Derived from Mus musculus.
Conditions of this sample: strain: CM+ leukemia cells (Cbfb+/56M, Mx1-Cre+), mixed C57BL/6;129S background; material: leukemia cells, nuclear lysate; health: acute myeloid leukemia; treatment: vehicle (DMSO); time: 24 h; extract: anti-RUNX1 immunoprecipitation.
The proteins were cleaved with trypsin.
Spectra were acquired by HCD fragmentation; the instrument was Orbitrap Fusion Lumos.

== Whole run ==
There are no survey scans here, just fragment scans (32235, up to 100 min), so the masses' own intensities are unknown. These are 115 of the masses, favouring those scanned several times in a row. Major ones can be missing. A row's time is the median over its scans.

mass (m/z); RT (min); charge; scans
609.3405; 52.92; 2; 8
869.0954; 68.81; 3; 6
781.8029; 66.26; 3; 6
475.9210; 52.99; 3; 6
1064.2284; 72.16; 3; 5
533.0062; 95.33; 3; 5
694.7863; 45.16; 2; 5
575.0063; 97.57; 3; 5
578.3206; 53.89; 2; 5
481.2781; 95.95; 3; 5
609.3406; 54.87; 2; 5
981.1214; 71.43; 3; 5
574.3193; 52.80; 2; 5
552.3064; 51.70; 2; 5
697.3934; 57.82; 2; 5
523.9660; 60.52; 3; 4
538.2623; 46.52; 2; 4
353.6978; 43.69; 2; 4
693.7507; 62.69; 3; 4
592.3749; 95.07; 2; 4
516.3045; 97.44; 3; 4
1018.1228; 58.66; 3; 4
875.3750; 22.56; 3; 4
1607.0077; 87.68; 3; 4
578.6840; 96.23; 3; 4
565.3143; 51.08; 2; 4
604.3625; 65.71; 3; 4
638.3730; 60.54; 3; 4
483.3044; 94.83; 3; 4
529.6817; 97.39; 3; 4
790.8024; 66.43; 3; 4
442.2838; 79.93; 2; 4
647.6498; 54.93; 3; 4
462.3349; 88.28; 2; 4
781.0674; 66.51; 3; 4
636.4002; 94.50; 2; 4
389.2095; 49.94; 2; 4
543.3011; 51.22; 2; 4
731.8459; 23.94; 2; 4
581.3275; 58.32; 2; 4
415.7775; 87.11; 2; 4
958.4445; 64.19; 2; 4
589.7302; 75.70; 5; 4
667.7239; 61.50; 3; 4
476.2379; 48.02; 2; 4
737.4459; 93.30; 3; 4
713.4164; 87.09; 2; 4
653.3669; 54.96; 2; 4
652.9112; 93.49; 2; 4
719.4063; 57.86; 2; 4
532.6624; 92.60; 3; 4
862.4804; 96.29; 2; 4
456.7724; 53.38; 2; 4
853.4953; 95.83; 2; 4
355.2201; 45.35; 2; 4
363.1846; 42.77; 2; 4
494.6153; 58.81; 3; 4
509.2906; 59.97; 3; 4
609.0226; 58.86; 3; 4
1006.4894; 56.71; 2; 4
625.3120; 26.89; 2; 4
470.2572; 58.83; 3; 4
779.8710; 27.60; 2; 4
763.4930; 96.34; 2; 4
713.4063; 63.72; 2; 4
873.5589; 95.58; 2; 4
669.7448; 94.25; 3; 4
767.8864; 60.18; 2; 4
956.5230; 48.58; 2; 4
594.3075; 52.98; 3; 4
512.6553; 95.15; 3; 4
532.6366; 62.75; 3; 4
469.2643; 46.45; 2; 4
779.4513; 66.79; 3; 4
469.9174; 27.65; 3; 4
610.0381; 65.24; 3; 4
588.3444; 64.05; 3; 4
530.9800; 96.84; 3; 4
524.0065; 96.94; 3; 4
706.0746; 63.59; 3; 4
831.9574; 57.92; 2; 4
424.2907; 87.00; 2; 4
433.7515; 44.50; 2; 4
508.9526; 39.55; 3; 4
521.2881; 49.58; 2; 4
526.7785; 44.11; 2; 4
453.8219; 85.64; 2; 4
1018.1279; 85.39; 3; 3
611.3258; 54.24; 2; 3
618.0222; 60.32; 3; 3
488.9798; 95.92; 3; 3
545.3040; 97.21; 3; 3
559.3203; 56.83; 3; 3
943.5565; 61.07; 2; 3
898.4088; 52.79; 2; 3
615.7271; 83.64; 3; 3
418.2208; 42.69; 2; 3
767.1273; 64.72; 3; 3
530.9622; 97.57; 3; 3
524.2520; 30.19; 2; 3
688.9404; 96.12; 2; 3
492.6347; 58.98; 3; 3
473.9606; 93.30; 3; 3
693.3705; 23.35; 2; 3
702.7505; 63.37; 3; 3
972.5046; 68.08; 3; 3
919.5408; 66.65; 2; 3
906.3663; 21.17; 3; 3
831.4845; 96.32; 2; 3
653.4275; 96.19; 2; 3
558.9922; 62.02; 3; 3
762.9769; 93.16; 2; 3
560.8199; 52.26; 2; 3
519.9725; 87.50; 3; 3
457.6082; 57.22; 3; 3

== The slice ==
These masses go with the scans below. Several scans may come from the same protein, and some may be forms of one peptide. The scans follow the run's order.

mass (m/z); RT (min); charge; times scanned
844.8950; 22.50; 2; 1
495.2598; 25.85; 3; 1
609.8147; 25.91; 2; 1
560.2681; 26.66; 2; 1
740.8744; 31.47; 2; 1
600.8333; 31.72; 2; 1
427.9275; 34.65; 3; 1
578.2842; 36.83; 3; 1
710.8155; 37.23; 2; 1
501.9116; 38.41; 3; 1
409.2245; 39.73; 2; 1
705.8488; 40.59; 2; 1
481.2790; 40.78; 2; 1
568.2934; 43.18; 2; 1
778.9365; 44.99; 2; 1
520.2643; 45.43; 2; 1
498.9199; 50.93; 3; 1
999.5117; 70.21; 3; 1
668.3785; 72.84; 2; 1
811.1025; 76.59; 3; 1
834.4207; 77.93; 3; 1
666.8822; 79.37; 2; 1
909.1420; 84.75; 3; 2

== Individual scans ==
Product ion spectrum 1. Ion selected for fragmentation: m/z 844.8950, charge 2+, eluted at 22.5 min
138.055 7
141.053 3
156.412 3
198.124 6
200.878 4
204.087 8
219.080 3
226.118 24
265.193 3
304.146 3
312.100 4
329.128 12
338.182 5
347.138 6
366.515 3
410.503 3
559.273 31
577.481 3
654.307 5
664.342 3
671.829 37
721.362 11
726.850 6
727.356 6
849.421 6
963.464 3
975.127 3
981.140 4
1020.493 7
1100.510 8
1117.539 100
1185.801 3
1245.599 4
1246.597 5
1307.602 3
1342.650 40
Marked peaks:
338.182: y2 +YR
664.342: y5 +PQT
721.362: y6 +G
849.421: y7 +Q
963.464: y8 +N
1020.493: y9 +G
1117.539: y10 +P
559.273: y10++
1245.599: y11 +Q
1342.650: y12 +P
671.829: y12++
219.080: b2 +MS
347.138: b3 +Q
1100.510: y10-NH3
726.850: y13-H2O++
329.128: b3-H2O
198.124: QP-CO internal
226.118: QP internal
727.356: y13-H2O++ isotope
1246.597: y11 isotope
Leading candidate: MSQPQPGNQGPQTYR
P(correct): 0.99
Protein: RING-type E3 ubiquitin-protein ligase PPIL2 (Ppil2, Q9D787)

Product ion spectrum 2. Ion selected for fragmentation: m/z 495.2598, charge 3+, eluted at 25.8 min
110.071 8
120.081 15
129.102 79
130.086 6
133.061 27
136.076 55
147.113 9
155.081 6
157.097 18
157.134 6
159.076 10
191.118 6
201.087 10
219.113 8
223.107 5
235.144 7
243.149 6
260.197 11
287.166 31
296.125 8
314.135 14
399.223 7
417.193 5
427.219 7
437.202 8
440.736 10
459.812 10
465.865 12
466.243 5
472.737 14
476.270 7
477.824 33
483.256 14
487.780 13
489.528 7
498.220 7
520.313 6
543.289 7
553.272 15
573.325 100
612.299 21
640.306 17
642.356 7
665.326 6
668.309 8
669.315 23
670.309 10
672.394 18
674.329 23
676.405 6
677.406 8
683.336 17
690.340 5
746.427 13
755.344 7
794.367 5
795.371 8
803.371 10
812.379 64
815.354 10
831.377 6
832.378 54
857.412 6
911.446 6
Marked peaks:
147.113: y1 +K
260.197: y2 +I
476.270: y4 +SE
573.325: y5 +P
287.166: y5++
672.394: y6 +V
483.256: b5
612.299: b6 +E
683.336: b7 +A
812.379: b8 +E
911.446: b9 +V
129.102: y1-H2O
130.086: y1-NH3
665.326: b7-H2O
794.367: b8-H2O
296.125: PSE-H2O internal
314.135: PSE internal
427.219: PSEI internal
498.220: PAEAE internal
Leading candidate: KGEPAEAEVPSEIK
P(correct): 0.99
Protein: FK506-binding protein 15 (Fkbp15, Q6P9Q6)
Probably co-isolated: DAYSSFGSR [z=2] - y4 466.243, y5 553.272, y6 640.306, y7 803.371

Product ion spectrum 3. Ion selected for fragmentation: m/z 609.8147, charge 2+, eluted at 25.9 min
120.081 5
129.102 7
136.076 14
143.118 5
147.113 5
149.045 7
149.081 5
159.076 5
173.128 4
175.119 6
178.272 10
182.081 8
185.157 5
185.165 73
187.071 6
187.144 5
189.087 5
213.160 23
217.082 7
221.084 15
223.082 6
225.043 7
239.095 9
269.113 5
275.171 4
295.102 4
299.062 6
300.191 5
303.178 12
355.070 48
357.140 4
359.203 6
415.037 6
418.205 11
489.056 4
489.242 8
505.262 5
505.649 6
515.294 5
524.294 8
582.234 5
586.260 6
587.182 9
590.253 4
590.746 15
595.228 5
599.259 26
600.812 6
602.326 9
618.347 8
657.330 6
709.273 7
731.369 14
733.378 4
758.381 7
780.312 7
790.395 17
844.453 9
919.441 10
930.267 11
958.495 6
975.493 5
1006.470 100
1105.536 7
Marked peaks:
147.113: y1 +K
275.171: y2 +Q
505.262: y4 +TE
618.347: y5 +L
733.378: y6 +D
790.395: y7 +G
919.441: y8 +E
1006.470: y9 +S
1105.536: y10 +V
213.160: b2 +LV
300.191: b3 +S
129.102: y1-H2O
185.165: a2
600.812: prec-H2O++
Leading candidate: LVSEGDLTEQK
P(correct): 0.99
Protein: Sister chromatid cohesion protein PDS5 homolog A (Pds5a, Q6A026)

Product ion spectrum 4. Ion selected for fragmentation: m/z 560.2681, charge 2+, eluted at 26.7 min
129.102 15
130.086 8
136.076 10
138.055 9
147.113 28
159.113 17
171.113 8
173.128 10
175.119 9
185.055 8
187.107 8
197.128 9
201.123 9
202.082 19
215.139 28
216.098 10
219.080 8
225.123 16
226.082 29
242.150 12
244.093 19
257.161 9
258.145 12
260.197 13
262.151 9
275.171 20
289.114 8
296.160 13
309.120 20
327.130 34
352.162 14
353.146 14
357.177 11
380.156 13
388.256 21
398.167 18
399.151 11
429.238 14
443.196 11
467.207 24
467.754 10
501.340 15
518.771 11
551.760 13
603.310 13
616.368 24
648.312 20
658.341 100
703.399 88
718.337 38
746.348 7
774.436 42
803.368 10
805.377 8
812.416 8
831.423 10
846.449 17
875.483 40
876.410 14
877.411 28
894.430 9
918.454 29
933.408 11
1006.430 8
Marked peaks:
175.119: y1 +R
603.310: y5
718.337: y6 +D
831.423: y7 +L
918.454: y8 +S
202.082: b2 +SN
289.114: b3 +S
185.055: b2-NH3
551.760: prec-NH3++
Leading candidate: SNSLDEEIGR
P(correct): 0.90
Protein: Kinetochore protein NDC80 homolog (Ndc80, Q9D0F1)

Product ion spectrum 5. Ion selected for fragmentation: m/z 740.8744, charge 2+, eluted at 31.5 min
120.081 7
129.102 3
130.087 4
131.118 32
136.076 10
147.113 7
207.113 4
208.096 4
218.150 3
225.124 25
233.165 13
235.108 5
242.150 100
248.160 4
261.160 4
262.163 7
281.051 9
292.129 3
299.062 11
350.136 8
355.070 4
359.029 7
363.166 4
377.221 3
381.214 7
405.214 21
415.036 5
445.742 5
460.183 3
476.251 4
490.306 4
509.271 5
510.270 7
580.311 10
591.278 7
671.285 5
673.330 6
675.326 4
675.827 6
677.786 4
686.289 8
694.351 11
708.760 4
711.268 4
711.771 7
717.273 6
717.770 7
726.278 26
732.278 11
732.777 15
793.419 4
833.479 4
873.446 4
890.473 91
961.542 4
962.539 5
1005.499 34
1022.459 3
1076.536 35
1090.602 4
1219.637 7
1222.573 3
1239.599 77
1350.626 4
Marked peaks:
147.113: y1 +K
218.150: y2 +A
381.214: y3 +Y
509.271: y4 +Q
580.311: y5 +A
694.351: y6 +N
793.419: y7 +V
890.473: y8 +P
445.742: y8++
1005.499: y9 +D
1076.536: y10 +A
1239.599: y11 +Y
242.150: b2 +LQ
405.214: b3 +Y
476.251: b4 +A
591.278: b5 +D
129.102: y1-H2O
130.087: y1-NH3
873.446: y8-NH3
1222.573: y11-NH3
1350.626: y12-NH3
675.326: y12-H2O++
225.124: b2-NH3
377.221: a3
207.113: YA-CO internal
235.108: YA internal
292.129: QY internal
350.136: YAD internal
363.166: QYA internal
510.270: PVNAQ internal
673.330: PVNAQY internal
136.076: Y immonium
675.827: y12-H2O++ isotope
Leading candidate: LQYADPVNAQYAK
P(correct): 0.99
Protein: Polypyrimidine tract-binding protein 3 (Ptbp3, Q8BHD7)

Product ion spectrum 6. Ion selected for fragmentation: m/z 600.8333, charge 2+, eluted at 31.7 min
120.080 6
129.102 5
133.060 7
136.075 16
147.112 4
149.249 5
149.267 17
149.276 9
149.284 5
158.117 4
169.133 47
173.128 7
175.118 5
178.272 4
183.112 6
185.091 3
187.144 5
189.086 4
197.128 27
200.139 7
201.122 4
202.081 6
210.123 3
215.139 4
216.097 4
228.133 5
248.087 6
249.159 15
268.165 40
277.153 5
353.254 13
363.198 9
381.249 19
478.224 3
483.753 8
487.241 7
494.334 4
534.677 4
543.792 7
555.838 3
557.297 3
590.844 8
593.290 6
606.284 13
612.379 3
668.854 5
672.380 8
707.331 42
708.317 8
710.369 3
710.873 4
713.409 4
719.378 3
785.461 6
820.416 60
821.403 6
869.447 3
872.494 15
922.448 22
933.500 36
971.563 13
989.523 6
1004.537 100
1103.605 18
Marked peaks:
175.118: y1 +R
363.198: y3 +TS
478.224: y4 +D
606.284: y5 +Q
707.331: y6 +T
820.416: y7 +L
933.500: y8 +I
1004.537: y9 +A
1103.605: y10 +V
197.128: b2 +PV
268.165: b3 +A
381.249: b4 +I
494.334: b5 +L
543.792: y10-NH3++
169.133: a2
353.254: a4
187.144: LT-CO internal
189.086: TS internal
215.139: LT internal
Leading candidate: PVAILTQDTSR
P(correct): 0.99
Protein: Nuclear pore membrane glycoprotein 210 (Nup210, Q9QY81)

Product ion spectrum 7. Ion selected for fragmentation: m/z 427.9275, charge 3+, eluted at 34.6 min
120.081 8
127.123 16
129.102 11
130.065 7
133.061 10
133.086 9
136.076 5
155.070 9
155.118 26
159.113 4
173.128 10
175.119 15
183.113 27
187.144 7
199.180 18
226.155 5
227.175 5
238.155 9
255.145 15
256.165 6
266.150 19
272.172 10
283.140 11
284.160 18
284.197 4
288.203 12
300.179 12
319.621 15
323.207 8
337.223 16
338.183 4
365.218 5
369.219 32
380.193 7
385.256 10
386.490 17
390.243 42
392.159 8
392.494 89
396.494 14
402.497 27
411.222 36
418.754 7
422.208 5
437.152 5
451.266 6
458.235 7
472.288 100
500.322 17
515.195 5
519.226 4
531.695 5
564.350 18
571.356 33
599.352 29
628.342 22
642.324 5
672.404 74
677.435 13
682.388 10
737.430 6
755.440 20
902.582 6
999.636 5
Marked peaks:
175.119: y1 +R
338.183: y2 +Y
451.266: y3 +I
564.350: y4 +L
677.435: y5 +L
902.582: y7 +PK
999.636: y8 +P
500.322: y8++
283.140: b3 +PGQ
380.193: b4 +P
255.145: a3
136.076: Y immonium
Leading candidate: PGQPPKLLIYR
P(correct): 0.90

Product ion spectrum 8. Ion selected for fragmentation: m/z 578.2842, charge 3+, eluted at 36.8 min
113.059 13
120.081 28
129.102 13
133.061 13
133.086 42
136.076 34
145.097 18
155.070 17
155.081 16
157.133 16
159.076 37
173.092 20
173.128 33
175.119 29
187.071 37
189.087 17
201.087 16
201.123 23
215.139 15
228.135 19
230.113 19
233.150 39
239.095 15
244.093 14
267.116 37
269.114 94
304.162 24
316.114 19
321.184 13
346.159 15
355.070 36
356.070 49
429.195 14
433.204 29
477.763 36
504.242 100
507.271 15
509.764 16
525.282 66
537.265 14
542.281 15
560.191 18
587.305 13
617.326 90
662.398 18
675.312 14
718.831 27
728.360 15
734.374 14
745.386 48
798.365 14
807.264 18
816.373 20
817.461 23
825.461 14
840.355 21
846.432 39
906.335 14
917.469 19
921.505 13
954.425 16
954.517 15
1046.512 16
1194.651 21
Marked peaks:
175.119: y1 +R
304.162: y2 +E
433.204: y3 +E
504.242: y4 +A
617.326: y5 +L
745.386: y6 +Q
846.432: y7 +T
917.469: y8 +A
1046.512: y9 +E
173.092: b2 +AT
816.373: b8
728.360: y6-NH3
155.081: b2-H2O
798.365: b8-H2O
145.097: a2
Leading candidate: ATQDSLAEATQLAEER
P(correct): 0.99
Protein: ATP-binding cassette sub-family B member 10, mitochondrial (Abcb10, Q9JI39)

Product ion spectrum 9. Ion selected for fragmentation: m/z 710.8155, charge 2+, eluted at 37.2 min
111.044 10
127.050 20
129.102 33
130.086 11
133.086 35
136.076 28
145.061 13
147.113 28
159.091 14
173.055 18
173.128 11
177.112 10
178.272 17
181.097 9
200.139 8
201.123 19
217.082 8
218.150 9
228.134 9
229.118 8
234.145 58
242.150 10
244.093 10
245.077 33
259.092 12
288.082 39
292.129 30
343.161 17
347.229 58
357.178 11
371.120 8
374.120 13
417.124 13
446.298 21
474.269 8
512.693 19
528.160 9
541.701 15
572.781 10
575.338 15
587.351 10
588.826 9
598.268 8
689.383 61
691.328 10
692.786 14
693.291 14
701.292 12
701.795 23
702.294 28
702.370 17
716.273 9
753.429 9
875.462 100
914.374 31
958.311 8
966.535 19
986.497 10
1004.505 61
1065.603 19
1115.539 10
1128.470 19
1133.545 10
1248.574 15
Marked peaks:
147.113: y1 +K
234.145: y2 +S
347.229: y3 +L
446.298: y4 +V
575.338: y5 +E
689.383: y6 +N
875.462: y7 +W
1004.505: y8 +E
1133.545: y9 +E
1248.574: y10 +D
173.055: b2 +GD
288.082: b3 +D
417.124: b4 +E
129.102: y1-H2O
130.086: y1-NH3
986.497: y8-H2O
1115.539: y9-H2O
528.160: b5-H2O
958.311: b8-NH3
145.061: a2
173.128: LS-CO internal
201.123: LS internal
217.082: DE-CO internal
229.118: EV internal
244.093: NE internal
245.077: DE internal
259.092: EE internal
343.161: NEV internal
374.120: DEE internal
159.091: W immonium
Leading candidate: GDDEEWNEVLSK
P(correct): 0.99
Protein: RNA cytidine acetyltransferase (Nat10, Q8K224)

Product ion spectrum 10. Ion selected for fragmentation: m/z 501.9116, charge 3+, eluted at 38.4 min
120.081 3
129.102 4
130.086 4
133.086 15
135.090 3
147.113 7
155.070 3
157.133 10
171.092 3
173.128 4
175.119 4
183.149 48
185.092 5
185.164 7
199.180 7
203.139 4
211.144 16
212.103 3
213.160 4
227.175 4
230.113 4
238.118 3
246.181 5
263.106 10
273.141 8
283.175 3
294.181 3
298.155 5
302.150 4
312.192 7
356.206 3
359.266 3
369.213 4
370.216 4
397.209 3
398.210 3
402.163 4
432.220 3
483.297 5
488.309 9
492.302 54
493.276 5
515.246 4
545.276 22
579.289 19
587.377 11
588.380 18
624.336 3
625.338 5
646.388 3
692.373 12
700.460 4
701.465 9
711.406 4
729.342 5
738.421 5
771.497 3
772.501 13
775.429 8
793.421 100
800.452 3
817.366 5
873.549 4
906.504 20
Marked peaks:
263.106: y2 +PM[Oxidation]
545.276: y5 +PGK
273.141: y5++
402.163: b5
515.246: b6 +I
729.342: b8 +VD
Leading candidate: SGDAAIVDMVPGKPM[Oxidation]
P(correct): 0.40
Protein: Elongation factor 1-alpha 1 (Eef1a1, P10126), if the peptide is right

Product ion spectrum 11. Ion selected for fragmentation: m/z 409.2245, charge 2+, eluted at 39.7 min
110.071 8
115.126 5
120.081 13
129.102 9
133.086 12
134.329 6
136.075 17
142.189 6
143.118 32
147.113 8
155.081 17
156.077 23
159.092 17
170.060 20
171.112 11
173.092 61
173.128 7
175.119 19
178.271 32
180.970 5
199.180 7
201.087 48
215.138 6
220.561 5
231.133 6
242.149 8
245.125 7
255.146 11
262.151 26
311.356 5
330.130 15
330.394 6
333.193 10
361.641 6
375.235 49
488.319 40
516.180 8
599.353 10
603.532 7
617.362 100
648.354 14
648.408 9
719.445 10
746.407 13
Marked peaks:
175.119: y1 +R
262.151: y2 +S
375.235: y3 +L
488.319: y4 +L
617.362: y5 +E
746.407: y6 +E
201.087: b2 +AE
330.130: b3 +E
245.125: y2-NH3
599.353: y5-H2O
173.092: a2
Leading candidate: AEELLSR
P(correct): 0.99
Protein: Phosphatidylinositol 3,4,5-trisphosphate 5-phosphatase 1 (Inpp5d, Q9ES52)

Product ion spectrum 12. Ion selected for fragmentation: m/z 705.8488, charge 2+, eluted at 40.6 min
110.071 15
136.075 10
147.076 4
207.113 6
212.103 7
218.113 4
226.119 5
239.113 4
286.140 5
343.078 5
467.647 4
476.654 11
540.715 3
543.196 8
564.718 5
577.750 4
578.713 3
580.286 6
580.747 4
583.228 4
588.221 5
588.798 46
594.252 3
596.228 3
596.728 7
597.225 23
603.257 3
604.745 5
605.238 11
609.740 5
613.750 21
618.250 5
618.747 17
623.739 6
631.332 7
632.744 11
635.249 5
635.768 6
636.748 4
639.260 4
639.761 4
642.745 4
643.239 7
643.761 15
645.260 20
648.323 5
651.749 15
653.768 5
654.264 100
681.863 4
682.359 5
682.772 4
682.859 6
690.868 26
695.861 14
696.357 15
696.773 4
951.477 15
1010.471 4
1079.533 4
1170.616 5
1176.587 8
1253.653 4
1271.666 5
Marked peaks:
951.477: y9
1079.533: y10 +Q
1176.587: y11 +P
588.798: y11++
580.286: y11-NH3++
207.113: a2
Leading candidate: SFPQGFDTVVGEK
P(correct): 0.90
Protein: ATP-binding cassette sub-family B member 10, mitochondrial (Abcb10, Q9JI39)

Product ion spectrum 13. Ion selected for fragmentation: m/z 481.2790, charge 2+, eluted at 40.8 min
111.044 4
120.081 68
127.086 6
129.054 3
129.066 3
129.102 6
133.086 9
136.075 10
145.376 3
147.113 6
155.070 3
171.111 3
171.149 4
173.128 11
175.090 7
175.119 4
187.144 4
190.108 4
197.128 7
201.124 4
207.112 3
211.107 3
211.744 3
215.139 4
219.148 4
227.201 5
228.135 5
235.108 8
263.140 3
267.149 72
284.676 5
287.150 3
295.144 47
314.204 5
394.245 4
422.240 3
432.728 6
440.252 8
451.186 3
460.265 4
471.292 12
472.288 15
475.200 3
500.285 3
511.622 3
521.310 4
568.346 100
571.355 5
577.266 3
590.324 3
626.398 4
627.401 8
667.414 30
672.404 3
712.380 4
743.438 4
Marked peaks:
147.113: y1 +K
471.292: y4 +PNI
568.346: y5 +P
284.676: y5++
667.414: y6 +V
295.144: b2 +FF
129.102: y1-H2O
267.149: a2
197.128: VP internal
228.135: NI internal
422.240: PPNI internal
120.081: F immonium
Leading candidate: FFVPPNIK
P(correct): 0.90
Protein: E3 ubiquitin-protein ligase RNF130 (Rnf130, Q8VEM1)

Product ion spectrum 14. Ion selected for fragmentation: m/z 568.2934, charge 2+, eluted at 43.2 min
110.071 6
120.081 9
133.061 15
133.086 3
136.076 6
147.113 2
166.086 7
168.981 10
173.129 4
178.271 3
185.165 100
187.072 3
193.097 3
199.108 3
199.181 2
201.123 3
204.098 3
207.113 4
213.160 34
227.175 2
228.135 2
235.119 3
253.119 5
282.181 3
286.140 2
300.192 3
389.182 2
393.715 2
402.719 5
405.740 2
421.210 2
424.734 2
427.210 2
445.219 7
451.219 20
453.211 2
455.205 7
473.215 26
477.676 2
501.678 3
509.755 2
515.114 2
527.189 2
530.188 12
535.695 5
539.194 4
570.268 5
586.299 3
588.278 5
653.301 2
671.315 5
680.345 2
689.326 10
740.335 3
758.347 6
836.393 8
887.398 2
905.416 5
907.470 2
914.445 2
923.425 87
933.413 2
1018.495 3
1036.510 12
Marked peaks:
166.086: y1 +F
253.119: y2 +S
451.219: y4 +PT
588.278: y5 +H
689.326: y6 +T
836.393: y7 +F
923.425: y8 +S
1036.510: y9 +L
213.160: b2 +VL
300.192: b3 +S
570.268: y5-H2O
671.315: y6-H2O
905.416: y8-H2O
453.211: y8-H2O++
1018.495: y9-H2O
509.755: y9-H2O++
282.181: b3-H2O
185.165: a2
173.129: LS-CO internal
199.108: PT internal
201.123: LS internal
235.119: HP internal
286.140: PTS internal
473.215: SFTH internal
110.071: H immonium
120.081: F immonium
Leading candidate: VLSFTHPTSF
P(correct): 0.99
Protein: Sister chromatid cohesion protein PDS5 homolog A (Pds5a, Q6A026)

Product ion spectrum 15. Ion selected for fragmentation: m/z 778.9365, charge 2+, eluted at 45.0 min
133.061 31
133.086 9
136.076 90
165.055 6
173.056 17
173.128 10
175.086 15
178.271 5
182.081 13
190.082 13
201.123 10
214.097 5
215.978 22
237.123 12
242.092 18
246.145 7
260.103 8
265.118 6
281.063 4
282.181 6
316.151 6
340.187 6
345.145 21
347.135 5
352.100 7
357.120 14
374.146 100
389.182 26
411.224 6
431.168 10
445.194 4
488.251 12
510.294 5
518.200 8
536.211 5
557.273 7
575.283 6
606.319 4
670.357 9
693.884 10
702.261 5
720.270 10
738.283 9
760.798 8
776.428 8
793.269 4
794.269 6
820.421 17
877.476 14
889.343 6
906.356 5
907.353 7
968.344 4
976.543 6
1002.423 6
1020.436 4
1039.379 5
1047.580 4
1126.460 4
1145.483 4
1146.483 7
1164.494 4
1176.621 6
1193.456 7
Marked peaks:
606.319: y6
776.428: y8 +GL
877.476: y9 +T
976.543: y10 +V
1047.580: y11 +A
1176.621: y12 +E
693.884: y14++ +PL
510.294: b5
Leading candidate: AVPLEAVTGLSVTSGR
P(correct): 0.90
Protein: Unconventional myosin-Ig (Myo1g, Q5SUA5)

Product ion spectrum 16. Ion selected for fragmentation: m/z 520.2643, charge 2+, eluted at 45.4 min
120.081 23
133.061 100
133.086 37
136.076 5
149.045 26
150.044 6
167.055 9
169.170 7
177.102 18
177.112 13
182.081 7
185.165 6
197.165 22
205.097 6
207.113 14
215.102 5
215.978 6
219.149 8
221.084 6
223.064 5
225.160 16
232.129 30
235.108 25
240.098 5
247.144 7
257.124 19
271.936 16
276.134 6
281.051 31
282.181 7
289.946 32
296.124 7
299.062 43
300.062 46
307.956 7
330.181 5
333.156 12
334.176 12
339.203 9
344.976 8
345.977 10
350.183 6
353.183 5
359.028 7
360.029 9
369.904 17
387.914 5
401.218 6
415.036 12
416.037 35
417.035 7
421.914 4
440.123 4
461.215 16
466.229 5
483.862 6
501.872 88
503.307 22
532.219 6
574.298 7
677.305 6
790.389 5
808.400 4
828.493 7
Marked peaks:
133.061: y1 +N
232.129: y2 +V
466.229: y4 +SF
205.097: b2 +GF
333.156: b3 +Q
461.215: b4 +Q
574.298: b5 +I
808.400: b7 +SF
215.102: y2-NH3
790.389: b7-H2O
177.102: a2
334.176: SFV internal
120.081: F immonium
Leading candidate: GFQQISFVN
P(correct): 0.99
Protein: DNA topoisomerase 2-alpha (Top2a, Q01320) (or a close relative)

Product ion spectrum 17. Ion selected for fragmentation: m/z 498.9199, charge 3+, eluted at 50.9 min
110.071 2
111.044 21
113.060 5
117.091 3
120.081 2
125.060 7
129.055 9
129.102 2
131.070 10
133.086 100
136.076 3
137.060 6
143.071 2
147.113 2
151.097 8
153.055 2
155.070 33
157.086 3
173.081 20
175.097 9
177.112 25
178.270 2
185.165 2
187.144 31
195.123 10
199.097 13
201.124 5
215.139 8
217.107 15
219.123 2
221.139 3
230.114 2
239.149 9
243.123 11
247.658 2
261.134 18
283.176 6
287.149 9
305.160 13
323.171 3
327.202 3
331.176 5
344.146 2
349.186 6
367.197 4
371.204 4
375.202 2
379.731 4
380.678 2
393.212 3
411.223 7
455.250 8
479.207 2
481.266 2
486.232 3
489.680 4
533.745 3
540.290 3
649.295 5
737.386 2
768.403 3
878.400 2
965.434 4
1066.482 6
Marked peaks:
878.400: b7
965.434: b8 +S
1066.482: b9 +T
533.745: b9++
120.081: F immonium
Leading candidate: RPFSQC[+45.9877]LSTIISP
P(correct): 0.30
Protein: Serine/threonine-protein kinase 24 (Stk24, Q99KH8), if the peptide is right

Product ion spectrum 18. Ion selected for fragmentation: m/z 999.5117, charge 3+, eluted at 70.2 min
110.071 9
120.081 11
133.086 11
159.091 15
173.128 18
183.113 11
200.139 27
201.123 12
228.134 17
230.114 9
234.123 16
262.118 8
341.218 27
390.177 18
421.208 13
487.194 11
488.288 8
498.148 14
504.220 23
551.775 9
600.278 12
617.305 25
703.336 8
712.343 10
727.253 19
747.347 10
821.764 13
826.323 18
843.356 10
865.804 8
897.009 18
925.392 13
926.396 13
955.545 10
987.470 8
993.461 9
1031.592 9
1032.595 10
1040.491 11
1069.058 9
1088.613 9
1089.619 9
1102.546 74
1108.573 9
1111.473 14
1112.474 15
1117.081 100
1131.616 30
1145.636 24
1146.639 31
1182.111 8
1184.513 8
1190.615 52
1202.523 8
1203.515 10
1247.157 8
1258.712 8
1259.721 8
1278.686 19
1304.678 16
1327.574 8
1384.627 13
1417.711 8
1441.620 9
Marked peaks:
1102.546: y10
551.775: y10++
1117.081: y21++
1190.615: y22++ +F
1247.157: y23++ +I
262.118: b2 +NF
390.177: b3 +Q
504.220: b4 +N
617.305: b5 +I
1108.573: y21-NH3++
1182.111: y22-NH3++
487.194: b4-NH3
600.278: b5-NH3
747.347: b6-NH3
234.123: a2
110.071: H immonium
120.081: F immonium
Leading candidate: NFQNIFPPSATLHLSNIPPSVTMDDLK
P(correct): 0.60
Protein: Polypyrimidine tract-binding protein 3 (Ptbp3, Q8BHD7), if the peptide is right

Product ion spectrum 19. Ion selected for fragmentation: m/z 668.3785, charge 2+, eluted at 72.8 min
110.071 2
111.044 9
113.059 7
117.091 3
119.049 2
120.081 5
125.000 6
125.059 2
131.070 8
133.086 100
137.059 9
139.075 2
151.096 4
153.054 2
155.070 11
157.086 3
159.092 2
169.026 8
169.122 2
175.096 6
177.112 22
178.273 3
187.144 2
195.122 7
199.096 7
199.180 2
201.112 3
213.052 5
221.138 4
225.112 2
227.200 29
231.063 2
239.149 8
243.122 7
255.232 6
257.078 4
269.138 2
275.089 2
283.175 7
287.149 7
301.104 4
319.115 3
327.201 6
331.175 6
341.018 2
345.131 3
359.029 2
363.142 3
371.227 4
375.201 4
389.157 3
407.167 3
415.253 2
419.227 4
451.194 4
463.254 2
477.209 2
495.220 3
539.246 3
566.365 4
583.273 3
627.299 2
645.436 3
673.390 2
Marked peaks: no assignments
Leading candidate: no confident match

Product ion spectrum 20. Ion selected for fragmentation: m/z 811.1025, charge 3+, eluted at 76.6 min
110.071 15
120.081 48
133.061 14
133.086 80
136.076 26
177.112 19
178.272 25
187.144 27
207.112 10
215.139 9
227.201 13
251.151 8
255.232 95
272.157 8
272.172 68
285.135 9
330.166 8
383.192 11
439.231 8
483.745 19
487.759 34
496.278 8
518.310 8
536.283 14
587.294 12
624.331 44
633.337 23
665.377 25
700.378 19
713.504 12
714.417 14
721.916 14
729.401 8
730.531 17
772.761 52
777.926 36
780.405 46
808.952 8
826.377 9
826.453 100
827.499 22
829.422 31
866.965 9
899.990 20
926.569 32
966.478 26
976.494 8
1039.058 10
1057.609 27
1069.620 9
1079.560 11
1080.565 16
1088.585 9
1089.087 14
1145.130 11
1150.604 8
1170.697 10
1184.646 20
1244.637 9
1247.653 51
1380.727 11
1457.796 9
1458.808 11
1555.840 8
Marked peaks:
272.172: y2 +PR
587.294: y4 +WE
700.378: y5 +L
829.422: y6 +E
966.478: y7 +H
483.745: y7++
1079.560: y8 +L
1150.604: y9 +A
1247.653: y10 +P
624.331: y10++
1457.796: y12 +PL
729.401: y12++
777.926: y13++ +P
826.453: y14++ +P
899.990: y15++ +F
772.761: y20+++
383.192: b4
496.278: b5 +L
633.337: b6 +H
780.405: b7 +F
439.231: b8++ +P
487.759: b9++ +P
536.283: b10++ +P
1184.646: b11 +L
1080.565: b19++
251.151: LH internal
285.135: HF internal
518.310: PGLLH internal
665.377: PGLLHF internal
110.071: H immonium
120.081: F immonium
1458.808: y12 isotope
Leading candidate: DPGLLHFPPPLPALHELWEPR
P(correct): 0.99
Protein: Delta(14)-sterol reductase LBR (Lbr, Q3U9G9)

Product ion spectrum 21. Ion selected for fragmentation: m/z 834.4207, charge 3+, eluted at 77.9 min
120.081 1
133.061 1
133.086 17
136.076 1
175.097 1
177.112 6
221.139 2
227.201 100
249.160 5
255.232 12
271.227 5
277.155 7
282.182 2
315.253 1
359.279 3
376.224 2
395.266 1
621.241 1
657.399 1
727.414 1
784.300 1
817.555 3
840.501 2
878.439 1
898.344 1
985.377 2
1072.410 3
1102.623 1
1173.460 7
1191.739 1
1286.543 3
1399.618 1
Marked peaks:
621.241: y5
784.300: y6 +Y
898.344: y7 +N
985.377: y8 +S
1072.410: y9 +S
1173.460: y10 +T
1286.543: y11 +L
1399.618: y12 +L
277.155: b2 +IY
376.224: b3 +V
657.399: b6 +PAL
1102.623: b10
249.160: a2
120.081: F immonium
136.076: Y immonium
Leading candidate: IYVPALIFGQLLTSSNYDDDEK
P(correct): 0.99
Protein: DNA topoisomerase 2-alpha (Top2a, Q01320)

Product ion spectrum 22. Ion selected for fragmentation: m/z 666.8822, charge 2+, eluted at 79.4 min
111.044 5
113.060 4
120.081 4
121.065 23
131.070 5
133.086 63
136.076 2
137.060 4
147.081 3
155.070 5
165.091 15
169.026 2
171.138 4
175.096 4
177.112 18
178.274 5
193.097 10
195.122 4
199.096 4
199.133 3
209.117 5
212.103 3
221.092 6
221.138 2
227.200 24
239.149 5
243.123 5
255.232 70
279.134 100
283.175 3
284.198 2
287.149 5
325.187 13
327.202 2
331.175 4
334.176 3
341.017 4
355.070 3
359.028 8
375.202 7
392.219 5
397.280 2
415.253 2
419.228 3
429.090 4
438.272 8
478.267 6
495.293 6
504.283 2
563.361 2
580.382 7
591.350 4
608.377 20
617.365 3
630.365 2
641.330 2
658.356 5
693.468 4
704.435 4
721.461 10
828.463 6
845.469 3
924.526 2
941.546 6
Marked peaks:
279.134: y2 +PY
392.219: y3 +I
221.092: b2 +GY
334.176: b3 +I
658.356: b6 +PNL
828.463: b8 +LG
941.546: b9 +I
641.330: b6-NH3
924.526: b9-NH3
193.097: a2
630.365: a6
284.198: LLG internal
325.187: IPN internal
397.280: LLGI internal
438.272: IPNL internal
495.293: PNLLG internal
608.377: PNLLGI internal
136.076: Y immonium
Leading candidate: GYIPNLLGIIPY
P(correct): 0.99
Protein: Mitochondrial adenyl nucleotide antiporter SLC25A24 (Slc25a24, Q8BMD8)

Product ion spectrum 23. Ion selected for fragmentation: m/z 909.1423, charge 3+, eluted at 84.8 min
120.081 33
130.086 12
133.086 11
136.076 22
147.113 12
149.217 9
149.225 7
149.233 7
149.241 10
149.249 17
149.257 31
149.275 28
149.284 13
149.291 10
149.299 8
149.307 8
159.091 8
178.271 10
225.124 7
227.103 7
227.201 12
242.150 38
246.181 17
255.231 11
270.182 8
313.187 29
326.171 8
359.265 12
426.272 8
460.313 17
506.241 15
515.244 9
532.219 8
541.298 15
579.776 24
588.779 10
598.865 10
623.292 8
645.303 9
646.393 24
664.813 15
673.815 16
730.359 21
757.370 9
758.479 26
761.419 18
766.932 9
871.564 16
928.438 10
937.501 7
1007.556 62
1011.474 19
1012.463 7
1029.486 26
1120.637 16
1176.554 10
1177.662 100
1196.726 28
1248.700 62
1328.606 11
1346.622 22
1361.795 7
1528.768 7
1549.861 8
Marked peaks:
147.113: y1 +K
246.181: y2 +V
359.265: y3 +I
460.313: y4 +T
646.393: y5 +W
761.419: y6 +D
1007.556: y8 +VF
1120.637: y9 +L
1177.662: y10 +G
1248.700: y11 +A
1361.795: y12 +L
1549.861: y14 +ST
242.150: b2 +IQ
313.187: b3 +A
426.272: b4 +L
541.298: b5 +D
757.370: b7 +SE
928.438: b9 +GN
1029.486: b10 +T
1176.554: b11 +F
130.086: y1-NH3
225.124: b2-NH3
1011.474: b10-H2O
1012.463: b10-NH3
1346.622: b13-H2O
270.182: GLV internal
120.081: F immonium
159.091: W immonium
Leading candidate: IQALDSEGNTFSTLAGLVFDWTIVK
P(correct): 0.99
Protein: Nuclear pore membrane glycoprotein 210 (Nup210, Q9QY81)

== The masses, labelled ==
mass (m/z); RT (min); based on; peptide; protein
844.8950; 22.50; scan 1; MSQPQPGNQGPQTYR; Ppil2
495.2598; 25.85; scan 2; KGEPAEAEVPSEIK; Fkbp15
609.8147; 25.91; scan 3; LVSEGDLTEQK; Pds5a
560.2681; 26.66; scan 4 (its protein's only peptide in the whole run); SNSLDEEIGR; Ndc80 (rests on one peptide)
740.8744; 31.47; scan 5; LQYADPVNAQYAK; Ptbp3
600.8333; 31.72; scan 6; PVAILTQDTSR; Nup210
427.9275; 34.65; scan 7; PGQPPKLLIYR; -
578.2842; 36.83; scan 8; ATQDSLAEATQLAEER; Abcb10
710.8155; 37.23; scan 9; GDDEEWNEVLSK; Nat10
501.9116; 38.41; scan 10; SGDAAIVDMVPGKPM[Oxidation] (only a guess); Eef1a1, if the peptide is right
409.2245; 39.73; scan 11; AEELLSR; Inpp5d
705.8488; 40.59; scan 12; SFPQGFDTVVGEK; Abcb10
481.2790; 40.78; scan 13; FFVPPNIK; Rnf130
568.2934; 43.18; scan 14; VLSFTHPTSF; Pds5a
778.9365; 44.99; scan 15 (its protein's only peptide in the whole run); AVPLEAVTGLSVTSGR; Myo1g (rests on one peptide)
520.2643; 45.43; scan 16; GFQQISFVN; Top2a (or a close relative)
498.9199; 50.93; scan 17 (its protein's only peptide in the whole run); RPFSQC[+45.9877]LSTIISP (only a guess); Stk24, if the peptide is right (rests on one peptide)
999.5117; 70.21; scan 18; NFQNIFPPSATLHLSNIPPSVTMDDLK (uncertain); Ptbp3, if the peptide is right
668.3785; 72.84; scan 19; unknown; -
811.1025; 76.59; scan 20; DPGLLHFPPPLPALHELWEPR; Lbr
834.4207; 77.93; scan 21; IYVPALIFGQLLTSSNYDDDEK; Top2a
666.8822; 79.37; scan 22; GYIPNLLGIIPY; Slc25a24
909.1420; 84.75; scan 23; IQALDSEGNTFSTLAGLVFDWTIVK; Nup210

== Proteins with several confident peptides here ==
- Scans 3 and 14: 2 peptides of Sister chromatid cohesion protein PDS5 homolog A (Pds5a, Q6A026). These scans cover residues 664-673 and 867-877 of its 1332 residues.
- Scans 6 and 23: 2 peptides of Nuclear pore membrane glycoprotein 210 (Nup210, Q9QY81). These scans cover residues 139-163 and 299-309 of its 1886 residues.
- Scans 8 and 12: 2 peptides of ATP-binding cassette sub-family B member 10, mitochondrial (Abcb10, Q9JI39). These scans cover residues 307-322 and 583-595 of its 715 residues.
- Scans 16 and 21: 2 peptides of DNA topoisomerase 2-alpha (Top2a, Q01320). These scans cover residues 134-155 and 306-314 of its 1528 residues. 1 of the peptides could also come from a close relative.